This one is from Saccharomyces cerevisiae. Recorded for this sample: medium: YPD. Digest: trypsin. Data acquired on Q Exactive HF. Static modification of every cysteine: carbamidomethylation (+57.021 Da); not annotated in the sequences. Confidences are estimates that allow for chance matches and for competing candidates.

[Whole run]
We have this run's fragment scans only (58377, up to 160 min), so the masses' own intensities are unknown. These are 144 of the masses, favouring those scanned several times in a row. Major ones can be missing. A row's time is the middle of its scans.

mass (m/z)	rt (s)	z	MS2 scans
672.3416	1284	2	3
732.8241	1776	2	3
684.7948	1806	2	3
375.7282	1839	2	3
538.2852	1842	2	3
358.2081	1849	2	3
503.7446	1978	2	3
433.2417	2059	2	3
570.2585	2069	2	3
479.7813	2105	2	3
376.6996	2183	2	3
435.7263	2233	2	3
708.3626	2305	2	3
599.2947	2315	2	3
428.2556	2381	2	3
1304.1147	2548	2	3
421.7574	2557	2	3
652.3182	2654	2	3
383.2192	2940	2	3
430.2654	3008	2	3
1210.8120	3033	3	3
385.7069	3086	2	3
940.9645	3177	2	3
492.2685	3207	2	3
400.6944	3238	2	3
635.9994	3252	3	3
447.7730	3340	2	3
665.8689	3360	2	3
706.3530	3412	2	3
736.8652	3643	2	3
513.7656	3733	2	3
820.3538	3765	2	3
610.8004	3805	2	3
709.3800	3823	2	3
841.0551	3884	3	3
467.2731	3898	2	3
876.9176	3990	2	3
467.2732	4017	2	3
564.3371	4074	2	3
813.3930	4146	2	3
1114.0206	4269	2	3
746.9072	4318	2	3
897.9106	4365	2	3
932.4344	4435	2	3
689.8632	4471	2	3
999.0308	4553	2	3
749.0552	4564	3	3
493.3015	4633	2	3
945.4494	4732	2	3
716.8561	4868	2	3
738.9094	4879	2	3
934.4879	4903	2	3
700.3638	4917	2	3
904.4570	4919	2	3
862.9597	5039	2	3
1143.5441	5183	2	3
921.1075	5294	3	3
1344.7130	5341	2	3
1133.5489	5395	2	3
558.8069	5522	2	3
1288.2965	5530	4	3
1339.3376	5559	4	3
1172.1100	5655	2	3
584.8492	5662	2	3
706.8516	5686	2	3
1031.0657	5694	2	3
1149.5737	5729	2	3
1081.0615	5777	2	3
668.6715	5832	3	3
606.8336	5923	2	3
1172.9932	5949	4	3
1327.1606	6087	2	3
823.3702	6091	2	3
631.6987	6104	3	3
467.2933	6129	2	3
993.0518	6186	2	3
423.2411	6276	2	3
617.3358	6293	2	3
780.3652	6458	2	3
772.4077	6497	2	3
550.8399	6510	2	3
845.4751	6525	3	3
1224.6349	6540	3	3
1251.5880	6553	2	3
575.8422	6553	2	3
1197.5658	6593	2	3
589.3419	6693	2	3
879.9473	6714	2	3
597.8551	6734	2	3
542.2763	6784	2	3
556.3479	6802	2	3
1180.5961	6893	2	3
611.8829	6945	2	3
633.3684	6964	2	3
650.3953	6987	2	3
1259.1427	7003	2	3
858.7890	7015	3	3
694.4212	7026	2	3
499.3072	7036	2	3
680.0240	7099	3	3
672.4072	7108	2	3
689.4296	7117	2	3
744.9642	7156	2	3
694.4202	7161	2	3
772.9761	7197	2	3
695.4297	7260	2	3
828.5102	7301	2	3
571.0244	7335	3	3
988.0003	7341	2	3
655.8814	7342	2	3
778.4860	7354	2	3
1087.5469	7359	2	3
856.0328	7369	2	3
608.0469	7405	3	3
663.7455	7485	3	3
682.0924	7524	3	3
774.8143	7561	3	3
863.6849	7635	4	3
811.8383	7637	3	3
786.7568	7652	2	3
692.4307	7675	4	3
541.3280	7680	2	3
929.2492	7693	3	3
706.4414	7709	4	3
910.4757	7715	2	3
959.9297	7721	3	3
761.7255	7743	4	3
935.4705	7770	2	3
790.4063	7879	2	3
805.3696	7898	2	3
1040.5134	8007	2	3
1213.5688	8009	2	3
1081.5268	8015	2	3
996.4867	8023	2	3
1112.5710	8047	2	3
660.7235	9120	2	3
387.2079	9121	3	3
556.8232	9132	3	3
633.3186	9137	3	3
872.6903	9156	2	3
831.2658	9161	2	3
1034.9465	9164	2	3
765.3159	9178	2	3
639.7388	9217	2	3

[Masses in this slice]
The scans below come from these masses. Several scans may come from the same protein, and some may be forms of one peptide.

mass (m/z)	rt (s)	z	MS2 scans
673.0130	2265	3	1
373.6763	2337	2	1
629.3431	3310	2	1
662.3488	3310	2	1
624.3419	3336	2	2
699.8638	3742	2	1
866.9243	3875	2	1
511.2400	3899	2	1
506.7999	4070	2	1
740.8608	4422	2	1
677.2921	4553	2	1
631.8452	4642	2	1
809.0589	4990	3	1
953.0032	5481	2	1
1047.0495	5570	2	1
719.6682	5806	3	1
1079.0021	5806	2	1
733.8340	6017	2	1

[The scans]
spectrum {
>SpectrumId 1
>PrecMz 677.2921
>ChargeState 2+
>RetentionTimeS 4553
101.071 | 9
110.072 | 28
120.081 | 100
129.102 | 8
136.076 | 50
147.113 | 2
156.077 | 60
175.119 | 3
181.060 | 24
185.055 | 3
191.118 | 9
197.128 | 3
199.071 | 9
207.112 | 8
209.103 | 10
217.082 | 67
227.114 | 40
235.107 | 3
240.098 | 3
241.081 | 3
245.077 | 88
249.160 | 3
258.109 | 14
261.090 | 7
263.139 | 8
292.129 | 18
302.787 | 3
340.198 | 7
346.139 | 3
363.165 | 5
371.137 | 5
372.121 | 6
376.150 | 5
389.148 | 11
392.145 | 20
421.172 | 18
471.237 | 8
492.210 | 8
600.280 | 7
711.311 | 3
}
Peak annotations: Q immonium 101.071; H immonium 110.072; F immonium 120.081; Y immonium 136.076; y1 156.077; int(AY-CO) 207.112; y2-H2O 209.103; a2 217.082; y2 227.114; int(AY) 235.107; int(QE-H2O) 240.098; b2 245.077; int(QE) 258.109; int(EM) 261.090; int(YQ) 292.129; y3 340.198; int(AYQ) 363.165; int(QEM-H2O) 371.137; int(QEM) 389.148; b3 392.145; int(YQE) 421.172; y4 471.237; int(AYQE) 492.210; y5 600.280; y6-NH3 711.311
Plausible peptides:
  DEFAYQEMIAH 99%
Source protein: Spermidine synthase SPE3 (SPE3, Q12074)

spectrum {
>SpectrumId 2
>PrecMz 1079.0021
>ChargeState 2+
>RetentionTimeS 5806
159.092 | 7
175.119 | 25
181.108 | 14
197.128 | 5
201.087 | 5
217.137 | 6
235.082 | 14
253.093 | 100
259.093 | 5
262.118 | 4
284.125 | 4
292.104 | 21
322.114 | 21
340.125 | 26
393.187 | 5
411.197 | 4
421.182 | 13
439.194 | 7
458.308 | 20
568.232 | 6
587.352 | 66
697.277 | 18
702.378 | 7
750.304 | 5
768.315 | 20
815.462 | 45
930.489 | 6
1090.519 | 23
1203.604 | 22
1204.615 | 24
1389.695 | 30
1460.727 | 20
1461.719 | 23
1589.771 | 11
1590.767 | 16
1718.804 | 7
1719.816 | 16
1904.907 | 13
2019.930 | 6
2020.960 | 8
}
Peak annotations: W immonium 159.092; y1 175.119; int(EA) 201.087; b2-H2O 235.082; b2 253.093; int(EE) 259.093; b3-H2O 322.114; b3 340.125; a4 411.197; b4-H2O 421.182; b4 439.194; y4 458.308; b5 568.232; y5 587.352; b6 697.277; y6 702.378; b7-H2O 750.304; b7 768.315; y7 815.462; y8 930.489; y9 1090.519; y10 1203.604; y10 13C 1204.615; y12 1460.727; y12 13C 1461.719; y13 1589.771; y13 13C 1590.767; y14 1718.804; y16 1904.907; y17 2019.930
Plausible peptides:
  HDSVEEAWLCDIDEAVIR 99%
Source protein: Spermidine synthase SPE3 (SPE3, Q12074)

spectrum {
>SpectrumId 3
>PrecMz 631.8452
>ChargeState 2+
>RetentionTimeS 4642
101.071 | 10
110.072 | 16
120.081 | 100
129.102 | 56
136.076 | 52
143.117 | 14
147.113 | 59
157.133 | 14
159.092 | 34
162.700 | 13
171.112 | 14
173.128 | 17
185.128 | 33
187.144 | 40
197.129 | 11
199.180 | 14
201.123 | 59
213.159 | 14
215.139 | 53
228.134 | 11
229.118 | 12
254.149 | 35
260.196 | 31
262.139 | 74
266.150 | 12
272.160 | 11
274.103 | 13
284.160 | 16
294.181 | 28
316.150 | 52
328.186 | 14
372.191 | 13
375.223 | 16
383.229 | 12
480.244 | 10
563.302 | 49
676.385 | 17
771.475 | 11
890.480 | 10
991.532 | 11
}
Peak annotations: y1-H2O 129.102; y1 147.113; b3-H2O 254.149; y2 262.139; b3 272.160; int(TDV) 316.150; int(DVI) 328.186; y3 375.223; y5 563.302; y6 676.385; y8 890.480; y9 991.532
Plausible peptides:
  GTITDVISTIDK 98%
Source protein: Glycine--tRNA ligase 2 (GRS2, Q06817)

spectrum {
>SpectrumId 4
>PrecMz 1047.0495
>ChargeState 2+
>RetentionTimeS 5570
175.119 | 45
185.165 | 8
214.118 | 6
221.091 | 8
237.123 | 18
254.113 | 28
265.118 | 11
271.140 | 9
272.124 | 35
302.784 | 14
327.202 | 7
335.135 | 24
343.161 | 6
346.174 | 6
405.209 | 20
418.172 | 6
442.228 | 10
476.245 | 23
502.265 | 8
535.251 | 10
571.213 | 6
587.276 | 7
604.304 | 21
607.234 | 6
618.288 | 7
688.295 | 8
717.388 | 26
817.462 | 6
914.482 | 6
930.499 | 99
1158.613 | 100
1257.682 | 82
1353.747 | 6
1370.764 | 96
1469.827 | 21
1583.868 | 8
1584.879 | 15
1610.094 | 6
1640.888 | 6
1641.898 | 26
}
Peak annotations: y1 175.119; int(NV) 214.118; int(YG) 221.091; int(TY-CO) 237.123; int(TY) 265.118; int(GNV) 271.140; b3-H2O 272.124; int(NVL) 327.202; int(YGN) 335.135; int(LDN) 343.161; y3 405.209; int(VLDN) 442.228; y4 476.245; y5-NH3 587.276; y5 604.304; b6-NH3 607.234; y6 717.388; y8 930.499; y10 1158.613; y11 1257.682; y12-NH3 1353.747; y12 1370.764; y13 1469.827; y14 1583.868; y14 13C 1584.879; y15 1640.888
Plausible peptides:
  STTYGNVLVLDNVIQATER 99%
Source protein: Spermidine synthase SPE3 (SPE3, Q12074)

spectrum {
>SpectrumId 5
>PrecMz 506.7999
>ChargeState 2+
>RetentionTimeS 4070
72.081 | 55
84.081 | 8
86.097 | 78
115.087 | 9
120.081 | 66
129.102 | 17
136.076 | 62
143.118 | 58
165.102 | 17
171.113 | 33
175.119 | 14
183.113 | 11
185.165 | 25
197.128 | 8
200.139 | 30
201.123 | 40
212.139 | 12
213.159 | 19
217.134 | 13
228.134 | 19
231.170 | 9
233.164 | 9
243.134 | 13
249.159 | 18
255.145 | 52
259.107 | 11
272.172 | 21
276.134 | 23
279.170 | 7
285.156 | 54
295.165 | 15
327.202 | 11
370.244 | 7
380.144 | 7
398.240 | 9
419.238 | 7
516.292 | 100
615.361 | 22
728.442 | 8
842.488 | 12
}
Peak annotations: V immonium 72.081; L/I immonium 86.097; F immonium 120.081; a2 143.118; b2 171.113; y1 175.119; int(LV-CO) 185.165; int(VP) 197.128; int(NL-CO) 200.139; int(LV) 213.159; int(NL) 228.134; y2-NH3 255.145; y2 272.172; b3 285.156; int(VNL) 327.202; a4 370.244; b4 398.240; y3 419.238; y4 516.292; y5 615.361; y6 728.442; y7 842.488
Plausible peptides:
  AVNLVPFPR 99%
Source protein: Tubulin beta chain (TUB2, P02557)

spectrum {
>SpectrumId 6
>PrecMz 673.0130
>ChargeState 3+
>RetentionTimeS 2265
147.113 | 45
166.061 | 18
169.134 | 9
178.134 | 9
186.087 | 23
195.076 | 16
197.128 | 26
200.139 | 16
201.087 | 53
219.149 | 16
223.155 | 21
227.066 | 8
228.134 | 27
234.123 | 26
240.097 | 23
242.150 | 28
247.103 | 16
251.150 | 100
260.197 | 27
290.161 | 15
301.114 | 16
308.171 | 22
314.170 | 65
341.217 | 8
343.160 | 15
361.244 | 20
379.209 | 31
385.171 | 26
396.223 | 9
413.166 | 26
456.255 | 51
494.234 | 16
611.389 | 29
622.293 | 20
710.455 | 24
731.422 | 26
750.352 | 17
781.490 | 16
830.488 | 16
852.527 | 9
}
Peak annotations: -
Plausible peptides: not identified

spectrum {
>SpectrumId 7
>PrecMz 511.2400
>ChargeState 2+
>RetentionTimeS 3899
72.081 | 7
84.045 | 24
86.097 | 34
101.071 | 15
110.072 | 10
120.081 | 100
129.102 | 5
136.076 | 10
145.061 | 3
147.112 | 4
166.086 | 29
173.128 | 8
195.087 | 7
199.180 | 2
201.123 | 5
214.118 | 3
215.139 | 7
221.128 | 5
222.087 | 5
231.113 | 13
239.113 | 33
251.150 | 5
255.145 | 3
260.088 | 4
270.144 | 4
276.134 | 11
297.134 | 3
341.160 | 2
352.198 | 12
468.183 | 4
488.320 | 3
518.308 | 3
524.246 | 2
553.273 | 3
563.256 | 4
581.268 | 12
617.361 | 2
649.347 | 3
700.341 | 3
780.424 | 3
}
Peak annotations: Q-NH3 immonium 84.045; L/I immonium 86.097; Q immonium 101.071; H immonium 110.072; F immonium 120.081; y1 166.086; b2 239.113; int(HI) 251.150; y2-H2O 276.134; b3 352.198; b5 524.246; a6 553.273; b6-H2O 563.256; b6 581.268
Plausible peptides:
  THIGDGFQF 99%
Source protein: Spermidine synthase SPE3 (SPE3, Q12074)

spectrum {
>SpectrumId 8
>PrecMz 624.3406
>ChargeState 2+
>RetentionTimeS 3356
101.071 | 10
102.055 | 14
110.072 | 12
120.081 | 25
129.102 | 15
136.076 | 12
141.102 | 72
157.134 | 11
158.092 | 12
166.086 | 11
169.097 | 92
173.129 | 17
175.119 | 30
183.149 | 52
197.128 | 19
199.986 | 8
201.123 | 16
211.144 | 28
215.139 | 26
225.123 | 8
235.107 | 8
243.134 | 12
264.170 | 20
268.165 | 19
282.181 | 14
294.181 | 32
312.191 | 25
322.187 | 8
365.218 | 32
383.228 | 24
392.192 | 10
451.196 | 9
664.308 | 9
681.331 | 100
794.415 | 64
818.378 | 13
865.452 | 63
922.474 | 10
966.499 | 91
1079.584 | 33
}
Peak annotations: Q immonium 101.071; F immonium 120.081; a2 141.102; y1-NH3 158.092; b2 169.097; y1 175.119; int(PL-CO) 183.149; int(LT-H2O) 197.128; int(PL) 211.144; int(LT) 215.139; int(SF) 235.107; b3-H2O 264.170; b3 282.181; int(PLT-H2O) 294.181; int(PLT) 312.191; y2 322.187; b4-H2O 365.218; b4 383.228; y3-NH3 392.192; y6-NH3 664.308; y6 681.331; y7 794.415; y8 865.452; y9 966.499; y10 1079.584
Plausible peptides:
  APLTAIGSQSFR 99%
Source protein: Tubulin beta chain (TUB2, P02557)

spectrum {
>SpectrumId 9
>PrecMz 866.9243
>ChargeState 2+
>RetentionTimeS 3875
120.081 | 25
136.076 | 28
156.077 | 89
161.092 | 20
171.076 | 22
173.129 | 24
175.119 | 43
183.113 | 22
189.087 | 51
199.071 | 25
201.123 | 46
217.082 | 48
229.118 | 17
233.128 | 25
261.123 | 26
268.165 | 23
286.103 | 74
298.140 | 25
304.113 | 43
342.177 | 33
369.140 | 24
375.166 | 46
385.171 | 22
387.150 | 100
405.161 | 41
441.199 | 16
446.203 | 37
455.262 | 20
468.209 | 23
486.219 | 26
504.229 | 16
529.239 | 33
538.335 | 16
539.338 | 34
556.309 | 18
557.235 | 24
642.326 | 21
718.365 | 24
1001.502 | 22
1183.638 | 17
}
Peak annotations: Y immonium 136.076; y1 156.077; a2 161.092; b2-H2O 171.076; int(TV-CO) 173.129; int(TV-H2O) 183.113; b2 189.087; int(DT-H2O) 199.071; int(TV) 201.123; int(DT) 217.082; int(VE) 229.118; int(PY-CO) 233.128; int(PY) 261.123; b3-H2O 286.103; b3 304.113; y3 342.177; int(PYN) 375.166; b4-H2O 387.150; b4 405.161; int(PYNA) 446.203; y4 455.262; b5-H2O 486.219; b5 504.229; y5 556.309; y9 1001.502
Plausible peptides:
  TSDTVVEPYNATLSVH 99%
Source protein: Tubulin beta chain (TUB2, P02557)

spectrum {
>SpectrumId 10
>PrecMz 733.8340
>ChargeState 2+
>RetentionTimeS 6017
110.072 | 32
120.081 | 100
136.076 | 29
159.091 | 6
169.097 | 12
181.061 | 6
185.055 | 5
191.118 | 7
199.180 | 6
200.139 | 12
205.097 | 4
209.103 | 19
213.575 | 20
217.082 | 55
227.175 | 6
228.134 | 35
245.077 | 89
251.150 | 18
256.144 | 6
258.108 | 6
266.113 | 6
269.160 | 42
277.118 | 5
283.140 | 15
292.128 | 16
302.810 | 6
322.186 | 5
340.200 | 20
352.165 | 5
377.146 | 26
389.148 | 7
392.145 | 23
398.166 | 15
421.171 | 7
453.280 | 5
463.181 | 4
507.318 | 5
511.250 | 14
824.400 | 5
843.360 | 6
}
Against scan 1, the neutral mass is about 113.08 Da heavier. The peaks in common include that scan's b2 and b3. Moved by the same mass: that scan's y1 to 269.160 (y2 here), y2 to 340.200 (y3 here), y3 to 453.280 (y4 here).
Peak annotations: H immonium 110.072; F immonium 120.081; Y immonium 136.076; int(AH) 209.103; a2 217.082; b2 245.077; y2-H2O 251.150; int(QE) 258.108; y2 269.160; int(EF) 277.118; int(YQ) 292.128; y3-H2O 322.186; y3 340.200; int(QEM) 389.148; b3 392.145; int(YQE) 421.171; y4 453.280; b4 463.181; y7-NH3 824.400
Plausible peptides:
  DEFAYQEMIAHL 99%
Source protein: Spermidine synthase SPE3 (SPE3, Q12074)

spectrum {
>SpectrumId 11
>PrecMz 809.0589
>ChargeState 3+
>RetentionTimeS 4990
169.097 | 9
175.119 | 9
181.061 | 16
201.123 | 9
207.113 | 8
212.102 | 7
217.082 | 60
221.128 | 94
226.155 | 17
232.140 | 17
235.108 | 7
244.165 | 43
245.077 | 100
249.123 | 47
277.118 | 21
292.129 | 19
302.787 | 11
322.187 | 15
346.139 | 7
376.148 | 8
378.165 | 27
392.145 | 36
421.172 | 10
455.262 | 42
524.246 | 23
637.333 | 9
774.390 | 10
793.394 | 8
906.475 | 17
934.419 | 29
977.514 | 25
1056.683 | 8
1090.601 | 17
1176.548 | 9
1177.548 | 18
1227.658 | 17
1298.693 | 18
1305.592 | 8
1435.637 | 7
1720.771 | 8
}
Compared with scan 10, this peptide measures about 958.50 Da heavier. Recurring here: scan 10's b2 and b3. Shifted by that mass: that scan's y2 to 1227.658 (y11 here), y3 to 1298.693 (y12 here).
Peak annotations: int(AY-CO) 207.113; int(PN) 212.102; a2 217.082; y2-H2O 226.155; int(AY) 235.108; y2 244.165; b2 245.077; int(EF) 277.118; int(YQ) 292.129; int(IAH) 322.187; b3 392.145; int(YQE) 421.172; y4 455.262; y7 793.394; y8 906.475; y9 977.514; y10 1090.601; y11 1227.658; y12 1298.693
Plausible peptides:
  DEFAYQEMIAHLALNSHPNPK 99%
Source protein: Spermidine synthase SPE3 (SPE3, Q12074)
Probably mixed in: TFEVINPSTEEEICHIYEGR, charge 3, m/z 808.38; its peaks: y1 175.119; y2 232.140; b2 249.123; b3 378.165; y4 524.246; y5 637.333; y6 774.390; y7 934.419; y9 1176.548; y10 1305.592

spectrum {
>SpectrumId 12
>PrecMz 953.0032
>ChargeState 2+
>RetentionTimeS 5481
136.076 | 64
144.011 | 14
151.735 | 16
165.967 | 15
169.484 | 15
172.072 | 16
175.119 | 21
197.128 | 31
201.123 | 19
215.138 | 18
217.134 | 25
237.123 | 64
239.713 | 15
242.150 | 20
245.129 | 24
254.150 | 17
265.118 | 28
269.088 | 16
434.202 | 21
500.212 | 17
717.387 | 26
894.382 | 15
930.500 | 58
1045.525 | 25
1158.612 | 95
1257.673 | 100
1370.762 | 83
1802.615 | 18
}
Compared with scan 4, this peptide measures about 188.09 Da lighter. Recurring here: that scan's y1, y6, y8, y10, y11 and y12.
Peak annotations: Y immonium 136.076; int(GN) 172.072; y1 175.119; a2 237.123; int(IQ) 242.150; b2 265.118; int(YGNV) 434.202; y6 717.387; y8 930.500; y9 1045.525; y10 1158.612; y11 1257.673; y12 1370.762
Plausible peptides:
  TYGNVLVLDNVIQATER 99%
Source protein: Spermidine synthase SPE3 (SPE3, Q12074)

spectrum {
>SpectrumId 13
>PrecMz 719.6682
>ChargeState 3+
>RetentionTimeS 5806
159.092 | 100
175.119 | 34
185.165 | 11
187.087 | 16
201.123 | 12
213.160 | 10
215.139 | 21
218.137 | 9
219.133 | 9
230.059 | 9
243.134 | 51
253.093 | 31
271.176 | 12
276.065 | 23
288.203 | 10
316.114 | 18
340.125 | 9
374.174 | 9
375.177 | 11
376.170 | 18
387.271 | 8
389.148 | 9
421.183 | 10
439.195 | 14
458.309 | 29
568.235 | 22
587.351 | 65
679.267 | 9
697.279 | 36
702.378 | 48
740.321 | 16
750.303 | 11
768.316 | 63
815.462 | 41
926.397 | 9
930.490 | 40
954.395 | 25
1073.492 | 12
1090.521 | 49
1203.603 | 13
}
The same neutral mass as scan 2, in a different charge state and at about the same time. Recurring here: that scan's y1, y4, y5, y6, y7, y8, y9 and y10.
Peak annotations: W immonium 159.092; y1 175.119; int(VI-CO) 185.165; int(VI) 213.160; b2 253.093; y2-NH3 271.176; int(CD) 276.065; y2 288.203; int(DEA) 316.114; b3 340.125; y3 387.271; int(LCD) 389.148; b4-H2O 421.183; b4 439.195; y4 458.309; b5 568.235; y5 587.351; b6-H2O 679.267; b6 697.279; y6 702.378; a7 740.321; b7-H2O 750.303; b7 768.316; y7 815.462; b16-H2O^2 926.397; y8 930.490; b8 954.395; y9-NH3 1073.492; y9 1090.521; y10 1203.603
Plausible peptides:
  HDSVEEAWLCDIDEAVIR 99%
Source protein: Spermidine synthase SPE3 (SPE3, Q12074)

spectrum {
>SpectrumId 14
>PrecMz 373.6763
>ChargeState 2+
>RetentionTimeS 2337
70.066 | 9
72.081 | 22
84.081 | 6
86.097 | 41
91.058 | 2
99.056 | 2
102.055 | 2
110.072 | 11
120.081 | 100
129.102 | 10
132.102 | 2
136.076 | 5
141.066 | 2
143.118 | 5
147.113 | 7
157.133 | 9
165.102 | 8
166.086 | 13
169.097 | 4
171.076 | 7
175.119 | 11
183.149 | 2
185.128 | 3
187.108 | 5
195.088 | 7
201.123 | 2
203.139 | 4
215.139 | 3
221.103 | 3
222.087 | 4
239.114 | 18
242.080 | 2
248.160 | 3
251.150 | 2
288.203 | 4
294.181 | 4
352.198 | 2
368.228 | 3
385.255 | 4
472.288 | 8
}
Peak annotations: -
Plausible peptides: none found

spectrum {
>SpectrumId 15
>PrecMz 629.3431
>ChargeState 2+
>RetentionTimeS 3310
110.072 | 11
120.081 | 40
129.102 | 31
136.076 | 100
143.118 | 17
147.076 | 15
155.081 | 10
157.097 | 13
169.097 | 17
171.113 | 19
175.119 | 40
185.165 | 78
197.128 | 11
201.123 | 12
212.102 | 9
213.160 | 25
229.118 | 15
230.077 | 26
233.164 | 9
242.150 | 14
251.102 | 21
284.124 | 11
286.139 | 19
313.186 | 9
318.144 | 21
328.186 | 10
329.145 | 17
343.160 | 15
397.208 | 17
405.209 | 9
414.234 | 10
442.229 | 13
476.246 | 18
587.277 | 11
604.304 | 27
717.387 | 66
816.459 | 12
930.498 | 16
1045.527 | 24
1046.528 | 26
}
Against scan 12, this peptide measures about 647.32 Da lighter. The peaks in common include scan 12's y1, y6, y8 and y9.
Peak annotations: y1 175.119; a2 185.165; b2 213.160; int(IQA) 313.186; b3 328.186; int(DNV) 329.145; int(LDN) 343.160; y3 405.209; a4 414.234; b4 442.229; y4 476.246; y5-NH3 587.277; y5 604.304; y6 717.387; y7 816.459; y8 930.498; y9 1045.527; y9 13C 1046.528
Plausible peptides:
  VLDNVIQATER 99%
Source protein: Spermidine synthase SPE3 (SPE3, Q12074)

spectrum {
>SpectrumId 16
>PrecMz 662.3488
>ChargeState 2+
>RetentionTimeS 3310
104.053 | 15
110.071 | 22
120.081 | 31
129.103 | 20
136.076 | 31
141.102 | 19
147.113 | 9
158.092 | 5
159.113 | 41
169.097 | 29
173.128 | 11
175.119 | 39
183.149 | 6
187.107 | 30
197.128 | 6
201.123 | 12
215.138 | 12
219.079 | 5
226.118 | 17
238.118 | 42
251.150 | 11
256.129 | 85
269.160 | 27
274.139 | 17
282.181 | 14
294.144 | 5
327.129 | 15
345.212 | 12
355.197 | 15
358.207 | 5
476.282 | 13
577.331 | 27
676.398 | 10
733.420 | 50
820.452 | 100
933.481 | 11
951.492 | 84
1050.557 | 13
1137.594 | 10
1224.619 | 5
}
Peak annotations: M immonium 104.053; y1-NH3 158.092; a2 159.113; b2-H2O 169.097; int(VT-CO) 173.128; y1 175.119; b2 187.107; int(VT) 201.123; int(MS) 219.079; b3-H2O 256.129; b3 274.139; b4-H2O 355.197; y3-NH3 358.207; y4 476.282; y5 577.331; y6 676.398; y7 733.420; y8 820.452; y9-H2O 933.481; y9 951.492; y10 1050.557; y11 1137.594; y12 1224.619
Plausible peptides:
  VSSVMSGVTTSLR 99%
Source protein: Tubulin beta chain (TUB2, P02557)

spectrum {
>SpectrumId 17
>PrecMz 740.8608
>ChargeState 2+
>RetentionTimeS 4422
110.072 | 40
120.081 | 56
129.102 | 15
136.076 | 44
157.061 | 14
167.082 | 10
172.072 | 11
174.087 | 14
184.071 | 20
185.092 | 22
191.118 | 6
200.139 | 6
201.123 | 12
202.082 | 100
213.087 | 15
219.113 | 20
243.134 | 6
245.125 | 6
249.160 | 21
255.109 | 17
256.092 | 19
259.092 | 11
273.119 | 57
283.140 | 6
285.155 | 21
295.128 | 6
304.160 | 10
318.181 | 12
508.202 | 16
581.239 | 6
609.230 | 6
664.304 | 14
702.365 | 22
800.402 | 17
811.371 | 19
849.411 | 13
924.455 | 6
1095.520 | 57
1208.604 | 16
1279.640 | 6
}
Peak annotations: F immonium 120.081; Y immonium 136.076; int(GN) 172.072; a2 174.087; b2-H2O 184.071; int(PD-CO) 185.092; b2 202.082; int(PD) 213.087; a3 245.125; b3-H2O 255.109; b3-NH3 256.092; b3 273.119; int(IGN) 285.155; y4 508.202; y5 664.304; y6 811.371; y7 924.455; y9 1095.520; y10 1208.604; y11 1279.640
Plausible peptides:
  NSAIGNLFRPDNY 99%
Source protein: Tubulin beta chain (TUB2, P02557)

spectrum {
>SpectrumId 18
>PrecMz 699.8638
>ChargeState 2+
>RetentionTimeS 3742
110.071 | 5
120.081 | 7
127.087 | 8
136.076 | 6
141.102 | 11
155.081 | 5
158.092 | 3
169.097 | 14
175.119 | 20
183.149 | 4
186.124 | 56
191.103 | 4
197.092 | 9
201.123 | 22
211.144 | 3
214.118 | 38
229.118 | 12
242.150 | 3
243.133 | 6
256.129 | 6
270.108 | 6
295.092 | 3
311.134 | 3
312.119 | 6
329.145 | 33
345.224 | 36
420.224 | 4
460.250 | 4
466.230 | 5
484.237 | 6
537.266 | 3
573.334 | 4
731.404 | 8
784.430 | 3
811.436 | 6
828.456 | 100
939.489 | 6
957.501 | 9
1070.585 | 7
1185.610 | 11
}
Peak annotations: int(PG-CO) 127.087; int(PG) 155.081; y1-NH3 158.092; y1 175.119; a2 186.124; b2-NH3 197.092; int(DL-CO) 201.123; b2 214.118; int(DL) 229.118; int(LE) 243.133; int(PGT) 256.129; b3-H2O 311.134; b3-NH3 312.119; b3 329.145; y3 345.224; y4 460.250; int(PGTID) 484.237; y5 573.334; y7 731.404; y8-NH3 811.436; y8 828.456; y9 957.501; y10 1070.585; y11 1185.610
Plausible peptides:
  NVDLEPGTIDAVR 99%
Source protein: Tubulin beta chain (TUB2, P02557)

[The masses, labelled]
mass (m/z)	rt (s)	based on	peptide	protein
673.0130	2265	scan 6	unknown	-
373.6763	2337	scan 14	unknown	-
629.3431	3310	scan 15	VLDNVIQATER	SPE3
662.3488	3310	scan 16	VSSVMSGVTTSLR	TUB2
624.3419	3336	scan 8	APLTAIGSQSFR	TUB2
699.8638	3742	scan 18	NVDLEPGTIDAVR	TUB2
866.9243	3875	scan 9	TSDTVVEPYNATLSVH	TUB2
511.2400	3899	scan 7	THIGDGFQF	SPE3
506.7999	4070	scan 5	AVNLVPFPR	TUB2
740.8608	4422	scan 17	NSAIGNLFRPDNY	TUB2
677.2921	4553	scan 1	DEFAYQEMIAH	SPE3
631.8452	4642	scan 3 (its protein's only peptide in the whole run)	GTITDVISTIDK	GRS2 (rests on one peptide)
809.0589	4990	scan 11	DEFAYQEMIAHLALNSHPNPK	SPE3
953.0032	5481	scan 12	TYGNVLVLDNVIQATER	SPE3
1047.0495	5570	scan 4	STTYGNVLVLDNVIQATER	SPE3
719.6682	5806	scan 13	HDSVEEAWLCDIDEAVIR	SPE3
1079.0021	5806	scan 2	HDSVEEAWLCDIDEAVIR	SPE3
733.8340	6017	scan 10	DEFAYQEMIAHL	SPE3

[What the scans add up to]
- Scans 1, 2, 4, 7, 10, 11, 12, 13 and 15: 8 peptides of Spermidine synthase SPE3 (SPE3, Q12074). These scans cover residues 51-90, 109-126 and 146-154 of its 293 residues.
- Scans 5, 8, 9, 16, 17 and 18: 6 peptides of Tubulin beta chain (TUB2, P02557). These scans cover residues 65-90, 175-190, 229-241, 254-262 and 271-282 of its 457 residues.